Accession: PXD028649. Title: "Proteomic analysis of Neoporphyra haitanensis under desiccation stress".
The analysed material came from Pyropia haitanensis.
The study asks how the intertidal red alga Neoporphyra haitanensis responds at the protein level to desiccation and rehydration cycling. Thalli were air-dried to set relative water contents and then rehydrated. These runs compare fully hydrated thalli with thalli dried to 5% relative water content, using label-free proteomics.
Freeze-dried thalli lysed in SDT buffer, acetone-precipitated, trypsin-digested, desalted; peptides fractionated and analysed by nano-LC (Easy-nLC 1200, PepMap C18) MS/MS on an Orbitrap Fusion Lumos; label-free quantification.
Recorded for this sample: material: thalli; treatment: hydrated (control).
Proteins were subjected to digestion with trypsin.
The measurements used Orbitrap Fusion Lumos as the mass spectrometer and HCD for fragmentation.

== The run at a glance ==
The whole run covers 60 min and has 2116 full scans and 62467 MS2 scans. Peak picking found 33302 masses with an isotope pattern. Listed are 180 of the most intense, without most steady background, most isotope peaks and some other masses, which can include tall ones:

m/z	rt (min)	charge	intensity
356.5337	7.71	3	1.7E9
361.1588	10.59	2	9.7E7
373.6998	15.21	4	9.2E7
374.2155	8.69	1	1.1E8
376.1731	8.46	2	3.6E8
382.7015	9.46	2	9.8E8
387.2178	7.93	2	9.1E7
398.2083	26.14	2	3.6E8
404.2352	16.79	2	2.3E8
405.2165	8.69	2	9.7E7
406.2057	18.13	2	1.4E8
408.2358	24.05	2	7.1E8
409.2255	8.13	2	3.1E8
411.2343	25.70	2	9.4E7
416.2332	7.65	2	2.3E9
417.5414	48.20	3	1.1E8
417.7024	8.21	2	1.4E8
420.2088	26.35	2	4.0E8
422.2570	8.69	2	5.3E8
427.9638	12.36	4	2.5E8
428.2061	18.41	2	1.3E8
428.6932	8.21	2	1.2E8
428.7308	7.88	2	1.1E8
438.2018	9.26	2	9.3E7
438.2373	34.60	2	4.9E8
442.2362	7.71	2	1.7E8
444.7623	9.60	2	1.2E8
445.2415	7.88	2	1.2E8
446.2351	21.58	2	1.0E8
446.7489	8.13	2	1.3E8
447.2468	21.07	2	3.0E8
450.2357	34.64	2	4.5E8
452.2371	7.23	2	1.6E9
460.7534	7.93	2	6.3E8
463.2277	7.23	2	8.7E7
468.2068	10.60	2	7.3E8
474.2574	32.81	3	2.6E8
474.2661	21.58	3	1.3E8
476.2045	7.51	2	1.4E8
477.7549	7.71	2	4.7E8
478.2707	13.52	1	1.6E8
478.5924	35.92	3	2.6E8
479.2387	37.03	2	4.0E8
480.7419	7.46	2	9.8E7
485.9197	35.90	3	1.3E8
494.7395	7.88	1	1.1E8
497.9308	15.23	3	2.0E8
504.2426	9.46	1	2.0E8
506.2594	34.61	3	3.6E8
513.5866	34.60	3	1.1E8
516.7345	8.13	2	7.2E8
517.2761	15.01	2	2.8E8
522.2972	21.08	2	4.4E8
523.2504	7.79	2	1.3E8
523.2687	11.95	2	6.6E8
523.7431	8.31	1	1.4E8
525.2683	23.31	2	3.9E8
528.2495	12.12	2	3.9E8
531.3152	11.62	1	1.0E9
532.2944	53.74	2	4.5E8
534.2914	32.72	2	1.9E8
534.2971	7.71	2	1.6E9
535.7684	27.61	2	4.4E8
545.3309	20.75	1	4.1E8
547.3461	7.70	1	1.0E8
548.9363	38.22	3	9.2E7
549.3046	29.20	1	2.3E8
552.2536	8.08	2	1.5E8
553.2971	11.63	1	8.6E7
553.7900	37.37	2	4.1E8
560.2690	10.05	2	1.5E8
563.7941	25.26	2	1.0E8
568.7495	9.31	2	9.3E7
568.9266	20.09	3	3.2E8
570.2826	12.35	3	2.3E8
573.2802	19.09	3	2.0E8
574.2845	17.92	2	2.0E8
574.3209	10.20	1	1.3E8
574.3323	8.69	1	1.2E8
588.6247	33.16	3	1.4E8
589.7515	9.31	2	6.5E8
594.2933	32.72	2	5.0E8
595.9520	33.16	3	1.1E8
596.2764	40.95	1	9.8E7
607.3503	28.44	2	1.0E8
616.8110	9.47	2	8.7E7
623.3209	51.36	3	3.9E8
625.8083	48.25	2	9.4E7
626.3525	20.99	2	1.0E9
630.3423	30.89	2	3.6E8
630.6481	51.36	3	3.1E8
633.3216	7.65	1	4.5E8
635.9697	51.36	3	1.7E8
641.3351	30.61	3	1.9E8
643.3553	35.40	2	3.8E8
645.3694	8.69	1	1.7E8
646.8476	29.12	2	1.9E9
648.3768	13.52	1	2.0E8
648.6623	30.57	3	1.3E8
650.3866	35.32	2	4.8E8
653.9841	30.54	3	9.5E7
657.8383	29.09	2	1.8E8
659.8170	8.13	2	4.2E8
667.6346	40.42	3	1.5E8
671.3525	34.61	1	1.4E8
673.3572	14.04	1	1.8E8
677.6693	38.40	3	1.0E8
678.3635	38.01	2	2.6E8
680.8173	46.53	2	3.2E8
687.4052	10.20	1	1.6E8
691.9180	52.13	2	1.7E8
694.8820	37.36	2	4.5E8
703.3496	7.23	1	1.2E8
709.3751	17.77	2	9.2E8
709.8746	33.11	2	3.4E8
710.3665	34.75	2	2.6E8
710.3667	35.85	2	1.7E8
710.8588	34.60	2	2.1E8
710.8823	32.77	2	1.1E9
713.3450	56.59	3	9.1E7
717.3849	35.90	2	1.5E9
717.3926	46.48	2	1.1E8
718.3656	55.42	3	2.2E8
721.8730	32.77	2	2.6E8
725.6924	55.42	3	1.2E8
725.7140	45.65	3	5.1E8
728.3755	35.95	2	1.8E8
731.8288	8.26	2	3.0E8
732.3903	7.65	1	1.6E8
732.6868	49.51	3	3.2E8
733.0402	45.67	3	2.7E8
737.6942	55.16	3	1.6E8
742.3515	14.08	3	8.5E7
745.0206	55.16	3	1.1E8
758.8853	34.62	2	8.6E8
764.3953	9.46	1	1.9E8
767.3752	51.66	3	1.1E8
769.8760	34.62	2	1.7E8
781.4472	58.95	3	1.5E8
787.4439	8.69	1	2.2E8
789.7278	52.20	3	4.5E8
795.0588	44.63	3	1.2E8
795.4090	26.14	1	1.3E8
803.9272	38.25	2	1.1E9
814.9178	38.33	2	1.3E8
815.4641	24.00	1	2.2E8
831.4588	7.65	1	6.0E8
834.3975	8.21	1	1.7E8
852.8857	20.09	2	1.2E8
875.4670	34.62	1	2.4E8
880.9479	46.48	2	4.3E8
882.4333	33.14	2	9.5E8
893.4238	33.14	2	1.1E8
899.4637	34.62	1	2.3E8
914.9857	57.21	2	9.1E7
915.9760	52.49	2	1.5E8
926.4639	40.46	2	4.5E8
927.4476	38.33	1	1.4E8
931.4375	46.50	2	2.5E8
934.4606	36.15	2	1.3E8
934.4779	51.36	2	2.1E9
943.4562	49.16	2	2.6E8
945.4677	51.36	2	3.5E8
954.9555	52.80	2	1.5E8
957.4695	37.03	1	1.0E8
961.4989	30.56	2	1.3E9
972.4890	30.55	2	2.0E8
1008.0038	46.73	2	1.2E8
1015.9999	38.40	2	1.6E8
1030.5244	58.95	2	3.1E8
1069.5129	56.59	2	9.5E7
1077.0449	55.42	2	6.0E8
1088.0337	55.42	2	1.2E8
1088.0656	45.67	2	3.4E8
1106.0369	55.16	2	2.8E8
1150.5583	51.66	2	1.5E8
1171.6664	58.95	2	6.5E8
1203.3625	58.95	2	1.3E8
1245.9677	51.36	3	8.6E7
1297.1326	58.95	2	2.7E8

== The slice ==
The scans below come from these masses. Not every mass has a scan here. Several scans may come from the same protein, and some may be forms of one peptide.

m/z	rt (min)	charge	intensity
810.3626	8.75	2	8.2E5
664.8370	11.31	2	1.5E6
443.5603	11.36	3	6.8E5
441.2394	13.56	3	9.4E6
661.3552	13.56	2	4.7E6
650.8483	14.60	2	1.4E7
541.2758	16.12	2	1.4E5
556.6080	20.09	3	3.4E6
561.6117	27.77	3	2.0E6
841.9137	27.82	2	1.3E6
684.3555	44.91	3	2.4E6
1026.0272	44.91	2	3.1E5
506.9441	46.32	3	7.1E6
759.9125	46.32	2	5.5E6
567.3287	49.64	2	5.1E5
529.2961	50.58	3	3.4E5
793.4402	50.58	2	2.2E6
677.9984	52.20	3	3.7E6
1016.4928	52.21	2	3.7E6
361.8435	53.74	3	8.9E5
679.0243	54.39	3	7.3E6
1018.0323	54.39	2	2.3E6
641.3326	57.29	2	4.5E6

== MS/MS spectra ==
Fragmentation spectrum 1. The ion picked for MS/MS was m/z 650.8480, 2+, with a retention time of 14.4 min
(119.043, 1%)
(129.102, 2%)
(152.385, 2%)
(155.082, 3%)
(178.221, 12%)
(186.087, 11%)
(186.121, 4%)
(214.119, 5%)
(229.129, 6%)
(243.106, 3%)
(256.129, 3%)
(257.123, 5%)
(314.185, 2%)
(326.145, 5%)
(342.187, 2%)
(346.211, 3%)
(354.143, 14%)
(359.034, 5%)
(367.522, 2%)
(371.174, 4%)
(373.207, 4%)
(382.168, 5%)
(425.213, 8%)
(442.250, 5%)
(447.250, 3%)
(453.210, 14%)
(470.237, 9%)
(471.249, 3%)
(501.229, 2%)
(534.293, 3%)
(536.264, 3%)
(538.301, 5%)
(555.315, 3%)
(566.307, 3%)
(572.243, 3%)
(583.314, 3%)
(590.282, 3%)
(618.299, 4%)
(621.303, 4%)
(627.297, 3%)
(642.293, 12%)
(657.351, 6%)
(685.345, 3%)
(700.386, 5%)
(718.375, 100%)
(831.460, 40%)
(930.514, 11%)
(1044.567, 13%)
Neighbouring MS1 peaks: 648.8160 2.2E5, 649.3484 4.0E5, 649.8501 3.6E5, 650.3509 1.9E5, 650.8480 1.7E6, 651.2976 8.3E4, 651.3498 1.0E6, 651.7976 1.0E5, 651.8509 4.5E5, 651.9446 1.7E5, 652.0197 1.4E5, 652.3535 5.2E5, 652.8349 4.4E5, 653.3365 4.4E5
Peak assignments: y8 718.38, y9 831.46, b6-NH3 453.21, b5-NH3 354.14, y11 1044.57, b3 186.09, y10 930.51, b6 470.24, a4 229.13, b4 257.12, int(NV) 214.12, b5 371.17, b7 583.31, y5 447.25, y4 346.21, y6 534.29, int(PSSTGA) 501.23, y1-H2O 129.10
First choice: GAGANVIPSSTGAAK
How sure: firm
Alternatives: n/a

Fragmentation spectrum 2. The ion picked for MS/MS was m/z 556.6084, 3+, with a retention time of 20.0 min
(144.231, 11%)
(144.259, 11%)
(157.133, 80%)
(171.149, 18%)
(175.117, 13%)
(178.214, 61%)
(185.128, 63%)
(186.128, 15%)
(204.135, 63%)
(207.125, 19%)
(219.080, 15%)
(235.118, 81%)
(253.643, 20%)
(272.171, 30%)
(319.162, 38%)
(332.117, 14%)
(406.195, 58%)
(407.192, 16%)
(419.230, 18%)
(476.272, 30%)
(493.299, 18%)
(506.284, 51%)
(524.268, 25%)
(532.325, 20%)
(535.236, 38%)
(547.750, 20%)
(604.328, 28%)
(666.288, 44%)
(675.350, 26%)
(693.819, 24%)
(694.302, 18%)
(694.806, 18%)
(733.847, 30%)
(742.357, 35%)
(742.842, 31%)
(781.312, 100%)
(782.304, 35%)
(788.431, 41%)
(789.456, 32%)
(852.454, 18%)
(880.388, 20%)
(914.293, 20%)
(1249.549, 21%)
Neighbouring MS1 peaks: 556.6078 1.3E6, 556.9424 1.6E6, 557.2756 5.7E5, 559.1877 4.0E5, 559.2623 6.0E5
Peak assignments: y7 781.31, int(PH) 235.12, a2 157.13, b2 185.13, y2 204.14, y4 406.20, y6 666.29, b7 788.43, y3 319.16, y5 535.24, y13++ 742.36, y13-NH3++ 733.85, y12++ 693.82, y11 1249.55, b5 532.33, y8 880.39, int(PH-CO) 207.13
First choice: LAPHIQQVDMESN[Deamidated]GK
How sure: firm
Alternatives: n/a

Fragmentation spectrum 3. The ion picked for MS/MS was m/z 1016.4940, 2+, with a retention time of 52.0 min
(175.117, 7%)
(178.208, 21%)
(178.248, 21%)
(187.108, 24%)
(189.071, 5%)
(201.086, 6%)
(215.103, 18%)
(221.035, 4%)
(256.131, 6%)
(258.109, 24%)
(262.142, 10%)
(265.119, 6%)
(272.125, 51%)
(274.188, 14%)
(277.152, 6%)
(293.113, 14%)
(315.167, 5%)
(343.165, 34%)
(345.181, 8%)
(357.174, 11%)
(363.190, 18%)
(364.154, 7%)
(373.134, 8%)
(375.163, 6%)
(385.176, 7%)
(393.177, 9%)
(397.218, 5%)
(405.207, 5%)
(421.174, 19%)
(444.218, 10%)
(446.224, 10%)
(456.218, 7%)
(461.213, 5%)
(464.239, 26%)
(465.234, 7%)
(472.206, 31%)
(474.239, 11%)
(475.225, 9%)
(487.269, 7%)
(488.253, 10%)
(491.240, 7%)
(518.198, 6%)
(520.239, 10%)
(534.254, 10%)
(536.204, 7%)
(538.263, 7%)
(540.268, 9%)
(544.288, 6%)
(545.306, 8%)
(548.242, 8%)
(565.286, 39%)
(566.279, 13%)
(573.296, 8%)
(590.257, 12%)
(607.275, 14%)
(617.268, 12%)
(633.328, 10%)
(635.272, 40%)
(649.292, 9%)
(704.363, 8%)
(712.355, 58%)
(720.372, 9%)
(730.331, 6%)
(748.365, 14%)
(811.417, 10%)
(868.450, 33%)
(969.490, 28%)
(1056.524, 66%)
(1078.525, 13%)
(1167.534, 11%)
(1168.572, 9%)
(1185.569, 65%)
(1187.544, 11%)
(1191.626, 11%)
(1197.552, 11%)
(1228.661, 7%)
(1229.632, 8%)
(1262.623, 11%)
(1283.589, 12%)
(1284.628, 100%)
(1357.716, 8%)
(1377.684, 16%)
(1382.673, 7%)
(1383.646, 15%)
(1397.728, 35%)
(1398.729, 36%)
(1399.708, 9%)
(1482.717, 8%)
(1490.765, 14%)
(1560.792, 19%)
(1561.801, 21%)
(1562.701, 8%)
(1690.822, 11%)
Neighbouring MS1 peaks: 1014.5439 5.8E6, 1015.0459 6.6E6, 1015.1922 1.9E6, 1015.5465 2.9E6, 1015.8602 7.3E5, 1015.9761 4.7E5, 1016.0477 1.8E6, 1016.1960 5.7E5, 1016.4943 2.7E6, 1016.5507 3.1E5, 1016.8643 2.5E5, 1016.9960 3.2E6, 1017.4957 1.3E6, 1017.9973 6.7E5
Peak assignments: y12 1284.63, y10 1056.52, y11 1185.57, y6 712.36, b3 272.13, b6 635.27, y5 565.29, y13 iso1 1398.73, y13 1397.73, b4 343.17, y8 868.45, b5 472.21, y9 969.49, y4 464.24, a2 187.11, int(GAE) 258.11, y14 iso1 1561.80, int(GAEY) 421.17, y14 1560.79, b2 215.10, y3 363.19, a6 607.28, b7 748.37, int(EY) 293.11, b6-H2O 617.27, y7 811.42, y2 262.14, y4-H2O 446.22, y3-H2O 345.18, int(AEY) 364.15, b7-H2O 730.33, int(AE) 201.09, int(EY-CO) 265.12, a4 315.17
First choice: DVGAEYIVESTGVFTTTDK
How sure: firm
Alternatives: n/a

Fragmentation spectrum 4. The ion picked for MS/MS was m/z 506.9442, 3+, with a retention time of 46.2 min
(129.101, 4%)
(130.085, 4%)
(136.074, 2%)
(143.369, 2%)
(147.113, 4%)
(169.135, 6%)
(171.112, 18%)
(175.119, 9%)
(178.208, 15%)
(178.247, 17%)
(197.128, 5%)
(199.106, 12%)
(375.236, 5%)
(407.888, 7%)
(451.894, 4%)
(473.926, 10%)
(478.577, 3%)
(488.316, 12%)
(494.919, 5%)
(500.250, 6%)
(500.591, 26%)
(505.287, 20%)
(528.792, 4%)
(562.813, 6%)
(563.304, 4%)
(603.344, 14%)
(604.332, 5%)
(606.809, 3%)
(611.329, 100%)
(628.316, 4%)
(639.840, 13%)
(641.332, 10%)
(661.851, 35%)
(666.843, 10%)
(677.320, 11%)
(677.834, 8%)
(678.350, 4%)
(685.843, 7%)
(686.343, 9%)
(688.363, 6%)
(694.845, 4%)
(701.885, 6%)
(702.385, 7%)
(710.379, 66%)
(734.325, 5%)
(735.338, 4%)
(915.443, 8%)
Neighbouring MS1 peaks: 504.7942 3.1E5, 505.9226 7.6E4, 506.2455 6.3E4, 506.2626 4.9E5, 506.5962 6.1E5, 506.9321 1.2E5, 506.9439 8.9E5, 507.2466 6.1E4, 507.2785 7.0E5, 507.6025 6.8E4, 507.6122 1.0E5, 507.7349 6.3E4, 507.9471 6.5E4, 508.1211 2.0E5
Peak assignments: y11++ 611.33, y13++ 710.38, y12++ 661.85, y9++ 505.29, int(PT-CO) 171.11, y4 488.32, int(PT) 199.11, y1 175.12, y11+++ 407.89, a2 169.14, b2 197.13, y3 375.24, b7-H2O 678.35
First choice: VPTPDVSVVDLTVR with a sodium ion in place of a proton (+21.982 Da); the site is not settled
How sure: good
Alternatives: n/a

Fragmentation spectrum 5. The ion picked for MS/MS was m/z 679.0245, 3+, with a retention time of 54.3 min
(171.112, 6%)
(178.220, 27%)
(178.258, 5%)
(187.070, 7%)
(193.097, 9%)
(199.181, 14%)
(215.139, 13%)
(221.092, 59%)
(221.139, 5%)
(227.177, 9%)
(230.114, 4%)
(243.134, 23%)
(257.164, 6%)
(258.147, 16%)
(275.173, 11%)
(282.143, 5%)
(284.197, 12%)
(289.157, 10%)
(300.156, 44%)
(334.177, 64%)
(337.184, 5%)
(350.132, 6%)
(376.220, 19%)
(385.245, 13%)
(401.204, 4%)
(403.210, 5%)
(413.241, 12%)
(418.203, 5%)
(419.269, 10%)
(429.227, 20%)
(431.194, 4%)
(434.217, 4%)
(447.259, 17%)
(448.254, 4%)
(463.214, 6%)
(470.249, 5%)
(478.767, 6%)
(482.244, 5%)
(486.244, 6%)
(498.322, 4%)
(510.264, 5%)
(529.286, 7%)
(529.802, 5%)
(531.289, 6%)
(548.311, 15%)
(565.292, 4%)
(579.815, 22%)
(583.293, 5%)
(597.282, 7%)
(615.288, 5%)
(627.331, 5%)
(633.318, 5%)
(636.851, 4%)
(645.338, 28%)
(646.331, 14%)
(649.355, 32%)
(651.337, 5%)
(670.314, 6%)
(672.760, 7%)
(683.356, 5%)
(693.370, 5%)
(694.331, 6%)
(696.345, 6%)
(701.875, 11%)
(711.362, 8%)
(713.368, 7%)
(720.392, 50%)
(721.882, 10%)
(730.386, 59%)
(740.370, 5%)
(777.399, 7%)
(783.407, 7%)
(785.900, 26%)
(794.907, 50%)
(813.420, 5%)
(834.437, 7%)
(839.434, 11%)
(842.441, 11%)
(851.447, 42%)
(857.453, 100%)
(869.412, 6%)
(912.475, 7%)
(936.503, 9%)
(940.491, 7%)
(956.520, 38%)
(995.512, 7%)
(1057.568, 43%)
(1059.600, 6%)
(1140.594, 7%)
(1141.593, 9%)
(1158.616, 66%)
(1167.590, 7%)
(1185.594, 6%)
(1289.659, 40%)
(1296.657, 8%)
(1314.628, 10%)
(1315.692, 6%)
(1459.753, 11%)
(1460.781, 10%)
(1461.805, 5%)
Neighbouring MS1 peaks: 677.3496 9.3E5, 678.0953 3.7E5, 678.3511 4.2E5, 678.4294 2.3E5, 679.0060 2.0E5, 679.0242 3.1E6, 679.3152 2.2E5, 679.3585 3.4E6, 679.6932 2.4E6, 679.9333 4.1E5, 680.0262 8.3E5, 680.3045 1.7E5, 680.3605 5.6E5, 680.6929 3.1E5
Peak assignments: y8 857.45, y11 1158.62, b3 334.18, b2 221.09, y14++ 730.39, y7 720.39, b15++ 794.91, int(LEG) 300.16, y10 1057.57, y16++ 851.45, y12 1289.66, y9 956.52, y6 649.36, y12++ 645.34, b15-H2O++ 785.90, int(LE) 243.13, y11++ 579.82, y8++ 429.23, y3 376.22, b4 447.26, y2-NH3 258.15, y5 548.31, int(IL-CO) 199.18, int(LE-CO) 215.14, int(GILE) 413.24, int(GIL) 284.20, y13++ 701.88, y2 275.17, y14 1459.75, y16-H2O++ 842.44, y8-H2O 839.43, a4 419.27, y14-NH3++ 721.88, y18++ 936.50, a2 193.10, y11-NH3 1141.59, int(IL) 227.18, y11-H2O 1140.59, y10++ 529.29, y2-H2O 257.16, y9++ 478.77, b12 1315.69, int(GI) 171.11, y13-NH3++ 693.37, b6 633.32, y9-NH3++ 470.25, int(TQ) 230.11
First choice: YGILEGLMTTVHATTATQK
How sure: firm
Alternatives: n/a

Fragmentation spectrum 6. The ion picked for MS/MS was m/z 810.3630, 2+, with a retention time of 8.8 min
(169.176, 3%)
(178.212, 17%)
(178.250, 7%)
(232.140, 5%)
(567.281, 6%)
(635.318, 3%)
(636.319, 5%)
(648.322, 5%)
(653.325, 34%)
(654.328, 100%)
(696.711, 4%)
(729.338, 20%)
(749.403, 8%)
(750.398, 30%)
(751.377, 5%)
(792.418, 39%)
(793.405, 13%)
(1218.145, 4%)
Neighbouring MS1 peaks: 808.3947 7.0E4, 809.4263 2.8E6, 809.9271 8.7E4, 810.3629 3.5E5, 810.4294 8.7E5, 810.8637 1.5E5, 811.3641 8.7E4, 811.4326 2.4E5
Peak assignments: no ion series assigned
First choice: no confident match

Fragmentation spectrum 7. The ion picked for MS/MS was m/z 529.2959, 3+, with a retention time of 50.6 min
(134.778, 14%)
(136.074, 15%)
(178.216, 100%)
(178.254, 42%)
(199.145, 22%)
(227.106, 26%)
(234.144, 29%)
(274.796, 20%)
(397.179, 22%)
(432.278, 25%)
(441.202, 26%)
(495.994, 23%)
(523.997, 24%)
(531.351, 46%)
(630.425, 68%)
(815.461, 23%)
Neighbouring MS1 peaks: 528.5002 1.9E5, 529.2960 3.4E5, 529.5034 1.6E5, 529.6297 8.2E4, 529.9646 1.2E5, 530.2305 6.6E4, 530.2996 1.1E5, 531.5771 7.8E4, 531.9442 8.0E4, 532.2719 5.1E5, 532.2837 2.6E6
Peak assignments: y6 630.43, y5 531.35, y2 234.14, y4 432.28, b4-H2O 397.18
First choice: EGLDPETTLVVVVSK
How sure: good
Alternatives: n/a

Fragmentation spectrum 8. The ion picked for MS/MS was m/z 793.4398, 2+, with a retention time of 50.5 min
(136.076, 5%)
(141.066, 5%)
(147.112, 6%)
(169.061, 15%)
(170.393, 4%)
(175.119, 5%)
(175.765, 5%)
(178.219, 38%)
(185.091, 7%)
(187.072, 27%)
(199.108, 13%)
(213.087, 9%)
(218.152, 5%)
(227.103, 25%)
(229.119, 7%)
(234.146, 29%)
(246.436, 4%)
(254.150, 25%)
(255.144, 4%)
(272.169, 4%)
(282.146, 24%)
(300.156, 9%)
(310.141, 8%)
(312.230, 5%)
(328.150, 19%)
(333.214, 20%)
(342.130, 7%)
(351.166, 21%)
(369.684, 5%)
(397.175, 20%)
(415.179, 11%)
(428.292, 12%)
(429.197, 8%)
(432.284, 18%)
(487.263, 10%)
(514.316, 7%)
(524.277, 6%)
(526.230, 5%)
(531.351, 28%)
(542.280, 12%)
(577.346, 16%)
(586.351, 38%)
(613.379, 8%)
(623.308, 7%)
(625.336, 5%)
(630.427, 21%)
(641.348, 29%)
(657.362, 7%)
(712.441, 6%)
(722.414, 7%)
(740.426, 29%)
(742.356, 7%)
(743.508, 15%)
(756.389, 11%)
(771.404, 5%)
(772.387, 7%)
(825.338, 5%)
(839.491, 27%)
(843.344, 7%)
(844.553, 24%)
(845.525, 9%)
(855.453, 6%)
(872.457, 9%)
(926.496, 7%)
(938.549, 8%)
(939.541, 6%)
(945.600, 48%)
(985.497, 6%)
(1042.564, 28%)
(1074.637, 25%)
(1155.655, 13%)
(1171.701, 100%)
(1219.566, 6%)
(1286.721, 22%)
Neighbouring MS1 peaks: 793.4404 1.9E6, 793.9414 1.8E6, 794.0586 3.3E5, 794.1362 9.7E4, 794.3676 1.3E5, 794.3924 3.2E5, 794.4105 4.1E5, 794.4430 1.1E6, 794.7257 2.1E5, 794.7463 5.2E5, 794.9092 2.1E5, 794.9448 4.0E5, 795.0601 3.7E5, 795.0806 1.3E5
The same neutral mass as scan 7, in a different charge state and at about the same time. Recurring here: that scan's y2, y4, y5 and y6.
Peak assignments: y11 1171.70, y9 945.60, y11++ 586.35, y2 234.15, int(PETTLV) 641.35, y5 531.35, b2 187.07, int(PE) 227.10, y10 1074.64, b3-H2O 282.15, y8 844.55, y12 1286.72, y6 630.43, b4-H2O 397.18, y3 333.21, int(PET) 328.15, y4 432.28, y11-H2O++ 577.35, b2-H2O 169.06, y7 743.51, int(PE-CO) 199.11, int(PETTL) 542.28, b4 415.18, int(DP) 213.09, b3 300.16, int(PETT) 429.20, int(PET-H2O) 310.14, int(DPE) 342.13, int(LD) 229.12, int(DP-CO) 185.09, y1 147.11, int(LVV) 312.23
First choice: EGLDPETTLVVVVSK
How sure: firm
Alternatives: n/a

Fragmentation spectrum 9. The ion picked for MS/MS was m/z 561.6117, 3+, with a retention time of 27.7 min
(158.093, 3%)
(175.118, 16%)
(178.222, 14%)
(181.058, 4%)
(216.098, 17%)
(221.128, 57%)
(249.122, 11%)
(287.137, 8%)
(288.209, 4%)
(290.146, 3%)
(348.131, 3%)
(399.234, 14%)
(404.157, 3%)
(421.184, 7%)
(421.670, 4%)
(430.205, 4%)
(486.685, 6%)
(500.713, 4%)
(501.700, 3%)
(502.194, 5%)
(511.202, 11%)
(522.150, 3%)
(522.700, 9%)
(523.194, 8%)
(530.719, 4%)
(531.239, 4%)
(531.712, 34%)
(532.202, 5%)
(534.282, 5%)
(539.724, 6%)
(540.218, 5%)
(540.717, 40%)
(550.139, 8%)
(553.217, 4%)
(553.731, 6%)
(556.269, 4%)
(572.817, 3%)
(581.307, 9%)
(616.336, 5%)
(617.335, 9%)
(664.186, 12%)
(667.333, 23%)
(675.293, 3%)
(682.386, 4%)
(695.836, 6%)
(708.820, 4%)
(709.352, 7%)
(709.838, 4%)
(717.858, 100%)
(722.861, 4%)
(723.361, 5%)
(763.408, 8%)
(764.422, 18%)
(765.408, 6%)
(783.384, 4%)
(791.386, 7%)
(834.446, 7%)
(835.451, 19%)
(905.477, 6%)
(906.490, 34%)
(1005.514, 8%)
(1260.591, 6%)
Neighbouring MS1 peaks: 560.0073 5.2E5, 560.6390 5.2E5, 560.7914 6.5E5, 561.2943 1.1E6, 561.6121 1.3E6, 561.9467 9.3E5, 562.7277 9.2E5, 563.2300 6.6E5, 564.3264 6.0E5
Peak assignments: y13++ 717.86, a2 221.13, y12++ 667.33, y1 175.12, b2 249.12, y10++ 581.31, y9 1005.51, y13-NH3++ 709.35, y3 421.18, y14++ 791.39, int(TGDR) 430.21, y3-NH3 404.16, y2 290.15, y1-NH3 158.09
First choice: TFTGDRPSSSILMDR
How sure: firm
Alternatives: n/a

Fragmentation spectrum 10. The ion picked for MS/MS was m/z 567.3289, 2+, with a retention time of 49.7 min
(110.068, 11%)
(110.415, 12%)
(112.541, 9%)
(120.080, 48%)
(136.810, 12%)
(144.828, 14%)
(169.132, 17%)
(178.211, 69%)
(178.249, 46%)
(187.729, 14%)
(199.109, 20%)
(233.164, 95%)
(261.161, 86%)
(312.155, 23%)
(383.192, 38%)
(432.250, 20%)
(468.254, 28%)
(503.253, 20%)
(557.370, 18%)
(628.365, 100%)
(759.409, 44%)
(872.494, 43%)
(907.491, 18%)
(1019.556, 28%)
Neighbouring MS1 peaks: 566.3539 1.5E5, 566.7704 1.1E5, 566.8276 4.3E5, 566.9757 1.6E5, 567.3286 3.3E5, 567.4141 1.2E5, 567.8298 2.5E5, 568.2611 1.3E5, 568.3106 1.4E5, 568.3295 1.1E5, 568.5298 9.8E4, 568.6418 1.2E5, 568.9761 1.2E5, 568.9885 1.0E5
Peak assignments: y6 628.37, a2 233.16, b2 261.16, immonium F 120.08, y7 759.41, y8 872.49, int(PVDA) 383.19, y9 1019.56, int(PVD) 312.16, y4 432.25
First choice: IFLMPVDAVK selected as M+1
How sure: firm
Alternatives: n/a

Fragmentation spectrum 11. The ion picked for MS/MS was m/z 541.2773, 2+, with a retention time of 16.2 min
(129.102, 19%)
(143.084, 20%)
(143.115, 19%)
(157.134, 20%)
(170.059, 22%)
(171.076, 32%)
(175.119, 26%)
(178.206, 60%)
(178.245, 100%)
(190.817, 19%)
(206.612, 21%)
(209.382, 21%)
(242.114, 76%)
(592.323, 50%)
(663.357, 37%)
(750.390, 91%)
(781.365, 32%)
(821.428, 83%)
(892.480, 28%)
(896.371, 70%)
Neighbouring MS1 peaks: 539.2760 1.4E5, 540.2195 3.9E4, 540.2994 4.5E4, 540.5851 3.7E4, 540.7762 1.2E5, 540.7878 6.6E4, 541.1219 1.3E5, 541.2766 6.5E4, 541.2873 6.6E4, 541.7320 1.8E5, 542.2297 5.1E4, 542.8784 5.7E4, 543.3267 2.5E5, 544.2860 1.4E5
Peak assignments: y8 750.39, y9 821.43, b3-H2O 242.11, y6 592.32, y7 663.36, b2-H2O 171.08, y1 175.12
First choice: TSAASAAAAGFR selected as M+1
How sure: firm
Alternatives: n/a

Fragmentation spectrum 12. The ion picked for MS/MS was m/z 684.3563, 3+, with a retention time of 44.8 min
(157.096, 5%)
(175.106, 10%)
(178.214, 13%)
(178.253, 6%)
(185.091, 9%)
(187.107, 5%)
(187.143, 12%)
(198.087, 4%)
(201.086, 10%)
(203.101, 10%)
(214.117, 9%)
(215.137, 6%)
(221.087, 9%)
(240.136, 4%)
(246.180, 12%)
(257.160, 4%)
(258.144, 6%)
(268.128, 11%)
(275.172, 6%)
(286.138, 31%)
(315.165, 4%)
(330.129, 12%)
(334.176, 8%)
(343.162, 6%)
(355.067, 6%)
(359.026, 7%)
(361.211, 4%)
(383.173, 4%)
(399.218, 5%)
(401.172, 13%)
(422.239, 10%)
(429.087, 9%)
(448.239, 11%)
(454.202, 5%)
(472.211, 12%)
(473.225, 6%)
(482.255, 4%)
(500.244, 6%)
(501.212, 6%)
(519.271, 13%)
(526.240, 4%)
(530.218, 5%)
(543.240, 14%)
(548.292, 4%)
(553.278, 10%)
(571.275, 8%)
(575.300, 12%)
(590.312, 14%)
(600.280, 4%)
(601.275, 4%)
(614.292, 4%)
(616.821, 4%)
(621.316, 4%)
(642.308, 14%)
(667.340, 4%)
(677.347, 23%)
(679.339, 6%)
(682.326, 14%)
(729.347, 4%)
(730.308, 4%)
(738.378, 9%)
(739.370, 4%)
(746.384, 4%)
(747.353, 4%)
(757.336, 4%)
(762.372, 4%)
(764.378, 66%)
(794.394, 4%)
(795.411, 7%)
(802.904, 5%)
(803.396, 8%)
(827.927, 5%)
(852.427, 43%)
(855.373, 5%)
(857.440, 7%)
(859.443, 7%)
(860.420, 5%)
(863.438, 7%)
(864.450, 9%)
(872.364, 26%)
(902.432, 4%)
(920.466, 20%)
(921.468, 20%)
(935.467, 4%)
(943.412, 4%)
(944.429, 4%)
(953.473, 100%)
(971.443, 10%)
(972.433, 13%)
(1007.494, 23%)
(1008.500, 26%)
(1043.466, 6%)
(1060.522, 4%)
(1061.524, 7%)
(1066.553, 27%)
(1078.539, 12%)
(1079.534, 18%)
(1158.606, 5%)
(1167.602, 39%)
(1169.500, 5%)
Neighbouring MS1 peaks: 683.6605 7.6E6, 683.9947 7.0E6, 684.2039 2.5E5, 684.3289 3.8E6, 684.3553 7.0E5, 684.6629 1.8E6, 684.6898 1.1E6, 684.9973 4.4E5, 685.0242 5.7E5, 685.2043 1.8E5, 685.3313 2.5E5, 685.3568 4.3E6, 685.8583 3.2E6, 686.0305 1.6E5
Compared with scan 5, this peptide measures about 16.00 Da heavier. Recurring here: that scan's b3, y2, y8 and y11. Moved by the same mass, divided by the ion's charge: that scan's b15++ to 802.90, y14++ to 738.38, y16++ to 859.44.
Peak assignments: y14++ 738.38, b3 334.18, y8 857.44, y16++ 859.44, y2 275.17, y2-NH3 258.14, y11 1158.61, b15++ 802.90, y15-NH3++ 794.39, y2-H2O 257.16
First choice: YGILEGLM[Oxidation]TTVHATTATQK
How sure: good
Alternatives: n/a

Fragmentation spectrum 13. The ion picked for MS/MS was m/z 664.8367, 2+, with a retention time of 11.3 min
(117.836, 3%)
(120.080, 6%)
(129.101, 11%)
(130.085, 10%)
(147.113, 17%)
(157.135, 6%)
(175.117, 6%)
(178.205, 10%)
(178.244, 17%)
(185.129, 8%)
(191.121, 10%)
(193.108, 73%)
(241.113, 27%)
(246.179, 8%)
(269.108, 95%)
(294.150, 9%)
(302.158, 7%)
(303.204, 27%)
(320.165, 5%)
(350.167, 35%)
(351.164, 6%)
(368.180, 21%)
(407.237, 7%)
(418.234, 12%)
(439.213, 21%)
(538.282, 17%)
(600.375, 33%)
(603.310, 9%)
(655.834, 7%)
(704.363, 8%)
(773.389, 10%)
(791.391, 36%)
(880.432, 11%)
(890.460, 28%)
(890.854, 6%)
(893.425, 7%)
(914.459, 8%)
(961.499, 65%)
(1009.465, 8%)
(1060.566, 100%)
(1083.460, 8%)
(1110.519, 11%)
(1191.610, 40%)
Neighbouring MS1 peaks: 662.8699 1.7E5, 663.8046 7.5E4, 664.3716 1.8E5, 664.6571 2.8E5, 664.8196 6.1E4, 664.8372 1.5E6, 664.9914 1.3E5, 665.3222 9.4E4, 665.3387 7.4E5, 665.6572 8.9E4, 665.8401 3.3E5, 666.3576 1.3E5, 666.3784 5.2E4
Peak assignments: y11 1060.57, b2 269.11, y10 961.50, y12 1191.61, y8 791.39, b3-H2O 350.17, y9 890.46, y3 303.20, a2 241.11, b3 368.18, b4 439.21, y1 147.11, b5 538.28, y4 418.23, y1-H2O 129.10, y1-NH3 130.09, y8-H2O 773.39, y6 603.31, y2 246.18, y7 704.36, b9-H2O 893.43, parent-H2O++ 655.83, y6++ 302.16
First choice: HMVAVSTNADGVK
How sure: firm
Alternatives: n/a

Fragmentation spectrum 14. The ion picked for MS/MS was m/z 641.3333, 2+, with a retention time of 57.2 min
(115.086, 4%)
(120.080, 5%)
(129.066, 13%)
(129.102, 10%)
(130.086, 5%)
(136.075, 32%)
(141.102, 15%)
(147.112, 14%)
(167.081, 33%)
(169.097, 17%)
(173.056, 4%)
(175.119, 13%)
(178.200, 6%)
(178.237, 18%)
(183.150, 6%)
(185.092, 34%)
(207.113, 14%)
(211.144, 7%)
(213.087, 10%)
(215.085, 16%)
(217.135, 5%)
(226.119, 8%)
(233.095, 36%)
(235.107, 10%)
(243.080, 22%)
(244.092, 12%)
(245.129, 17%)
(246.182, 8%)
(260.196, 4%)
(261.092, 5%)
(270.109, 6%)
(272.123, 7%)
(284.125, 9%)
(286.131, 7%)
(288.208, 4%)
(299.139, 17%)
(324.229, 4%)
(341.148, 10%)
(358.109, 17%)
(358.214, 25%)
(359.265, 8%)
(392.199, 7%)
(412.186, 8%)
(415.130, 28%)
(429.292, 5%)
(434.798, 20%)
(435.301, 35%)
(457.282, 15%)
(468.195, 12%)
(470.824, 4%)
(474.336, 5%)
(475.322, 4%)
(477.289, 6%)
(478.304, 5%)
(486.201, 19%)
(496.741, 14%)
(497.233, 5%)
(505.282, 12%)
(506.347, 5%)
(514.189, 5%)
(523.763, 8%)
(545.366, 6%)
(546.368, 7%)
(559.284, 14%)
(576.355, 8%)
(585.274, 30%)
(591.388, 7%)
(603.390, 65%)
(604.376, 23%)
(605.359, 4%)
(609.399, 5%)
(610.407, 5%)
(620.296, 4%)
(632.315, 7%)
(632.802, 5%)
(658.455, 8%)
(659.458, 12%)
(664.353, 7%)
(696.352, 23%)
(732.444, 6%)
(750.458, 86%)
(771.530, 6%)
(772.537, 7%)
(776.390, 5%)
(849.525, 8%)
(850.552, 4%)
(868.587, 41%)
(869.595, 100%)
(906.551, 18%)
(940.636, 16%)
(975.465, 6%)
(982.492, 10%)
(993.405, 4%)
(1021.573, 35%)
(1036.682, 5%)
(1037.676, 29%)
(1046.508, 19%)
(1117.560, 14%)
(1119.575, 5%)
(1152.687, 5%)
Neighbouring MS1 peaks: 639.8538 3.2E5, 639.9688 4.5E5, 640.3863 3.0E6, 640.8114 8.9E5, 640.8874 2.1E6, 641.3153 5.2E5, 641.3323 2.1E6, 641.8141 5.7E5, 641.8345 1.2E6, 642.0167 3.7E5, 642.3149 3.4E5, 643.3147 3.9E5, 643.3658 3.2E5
Peak assignments: no ion series assigned
First choice: not identified

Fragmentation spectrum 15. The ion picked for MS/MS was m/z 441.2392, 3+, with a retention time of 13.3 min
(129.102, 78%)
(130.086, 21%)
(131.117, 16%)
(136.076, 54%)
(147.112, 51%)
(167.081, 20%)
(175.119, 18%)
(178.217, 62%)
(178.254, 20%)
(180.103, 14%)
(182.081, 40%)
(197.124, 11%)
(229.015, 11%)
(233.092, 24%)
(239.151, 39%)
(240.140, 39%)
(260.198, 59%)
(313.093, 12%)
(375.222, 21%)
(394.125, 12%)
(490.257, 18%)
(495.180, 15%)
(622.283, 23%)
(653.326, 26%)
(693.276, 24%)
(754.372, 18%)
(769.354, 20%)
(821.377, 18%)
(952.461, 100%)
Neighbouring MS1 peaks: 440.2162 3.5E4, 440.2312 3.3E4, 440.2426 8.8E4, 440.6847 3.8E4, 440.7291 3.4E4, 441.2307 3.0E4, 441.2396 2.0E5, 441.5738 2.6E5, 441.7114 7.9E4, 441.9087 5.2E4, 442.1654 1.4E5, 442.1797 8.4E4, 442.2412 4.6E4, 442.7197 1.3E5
Peak assignments: y8 952.46, y1-H2O 129.10, y2 260.20, immonium Y 136.08, y1 147.11, y5 653.33, int(PTTYDD) 693.28, y3 375.22, y1-NH3 130.09, y4 490.26, y6 754.37, int(YDD) 394.13
First choice: LQKPTTYDDIK
How sure: firm
Alternatives: n/a

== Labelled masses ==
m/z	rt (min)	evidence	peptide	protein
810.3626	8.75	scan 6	unassigned	-
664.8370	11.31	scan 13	HMVAVSTNADGVK	Uncharacterized protein (A0ACC3BY12)
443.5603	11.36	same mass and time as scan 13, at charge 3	HMVAVSTNADGVK	Uncharacterized protein (A0ACC3BY12)
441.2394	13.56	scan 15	LQKPTTYDDIK	Uncharacterized protein (A0ACC3CDJ6)
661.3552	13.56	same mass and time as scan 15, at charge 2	LQKPTTYDDIK	Uncharacterized protein (A0ACC3CDJ6)
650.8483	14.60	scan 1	GAGANVIPSSTGAAK	Uncharacterized protein (A0ACC3CDJ6)
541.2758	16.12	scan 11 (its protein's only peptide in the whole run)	TSAASAAAAGFR selected as M+1	Uncharacterized protein (A0ACC3BT57) (rests on one peptide)
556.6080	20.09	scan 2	LAPHIQQVDMESN[Deamidated]GK	Uncharacterized protein (A0ACC3BY12)
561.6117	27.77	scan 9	TFTGDRPSSSILMDR	Uncharacterized protein (A0ACC3BY12)
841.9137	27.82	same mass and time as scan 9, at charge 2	TFTGDRPSSSILMDR	Uncharacterized protein (A0ACC3BY12)
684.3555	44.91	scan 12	YGILEGLM[Oxidation]TTVHATTATQK	Uncharacterized protein (A0ACC3CDJ6)
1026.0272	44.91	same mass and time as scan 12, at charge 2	YGILEGLM[Oxidation]TTVHATTATQK	Uncharacterized protein (A0ACC3CDJ6)
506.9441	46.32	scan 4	VPTPDVSVVDLTVR and a sodium ion in place of a proton (+21.982 Da), position not fixed by the fragments	Uncharacterized protein (A0ACC3CDJ6)
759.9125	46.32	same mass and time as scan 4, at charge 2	VPTPDVSVVDLTVR, carrying a sodium ion in place of a proton (+21.982 Da) at an undetermined site	Uncharacterized protein (A0ACC3CDJ6)
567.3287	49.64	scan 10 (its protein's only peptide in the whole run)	IFLMPVDAVK selected as M+1	Uncharacterized protein (A0ACC3BT57) (rests on one peptide)
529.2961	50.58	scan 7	EGLDPETTLVVVVSK	Uncharacterized protein (A0ACC3BY12)
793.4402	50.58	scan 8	EGLDPETTLVVVVSK	Uncharacterized protein (A0ACC3BY12)
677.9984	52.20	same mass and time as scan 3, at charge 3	DVGAEYIVESTGVFTTTDK	Uncharacterized protein (A0ACC3CDJ6)
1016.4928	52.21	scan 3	DVGAEYIVESTGVFTTTDK	Uncharacterized protein (A0ACC3CDJ6)
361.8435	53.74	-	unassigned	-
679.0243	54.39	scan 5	YGILEGLMTTVHATTATQK	Uncharacterized protein (A0ACC3CDJ6)
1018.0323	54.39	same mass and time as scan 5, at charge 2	YGILEGLMTTVHATTATQK	Uncharacterized protein (A0ACC3CDJ6)
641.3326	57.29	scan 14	unassigned	-

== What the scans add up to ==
- Scans 1, 3, 4, 5, 12 and 15: 5 peptides of Uncharacterized protein (I4F81_010536, A0ACC3CDJ6, Pyropia yezoensis). These scans cover residues 88-106, 167-185, 200-214 and 234-258 of its 336 residues.
- Scans 2, 7, 8, 9 and 13: 4 peptides of Uncharacterized protein (I4F81_005154, A0ACC3BY12, Pyropia yezoensis). These scans cover residues 205-219, 249-261, 356-370 and 470-484 of its 559 residues.
- Scans 10 and 11: 2 peptides of Uncharacterized protein (I4F81_003795, A0ACC3BT57, Pyropia yezoensis). These scans cover residues 178-199 of its 354 residues.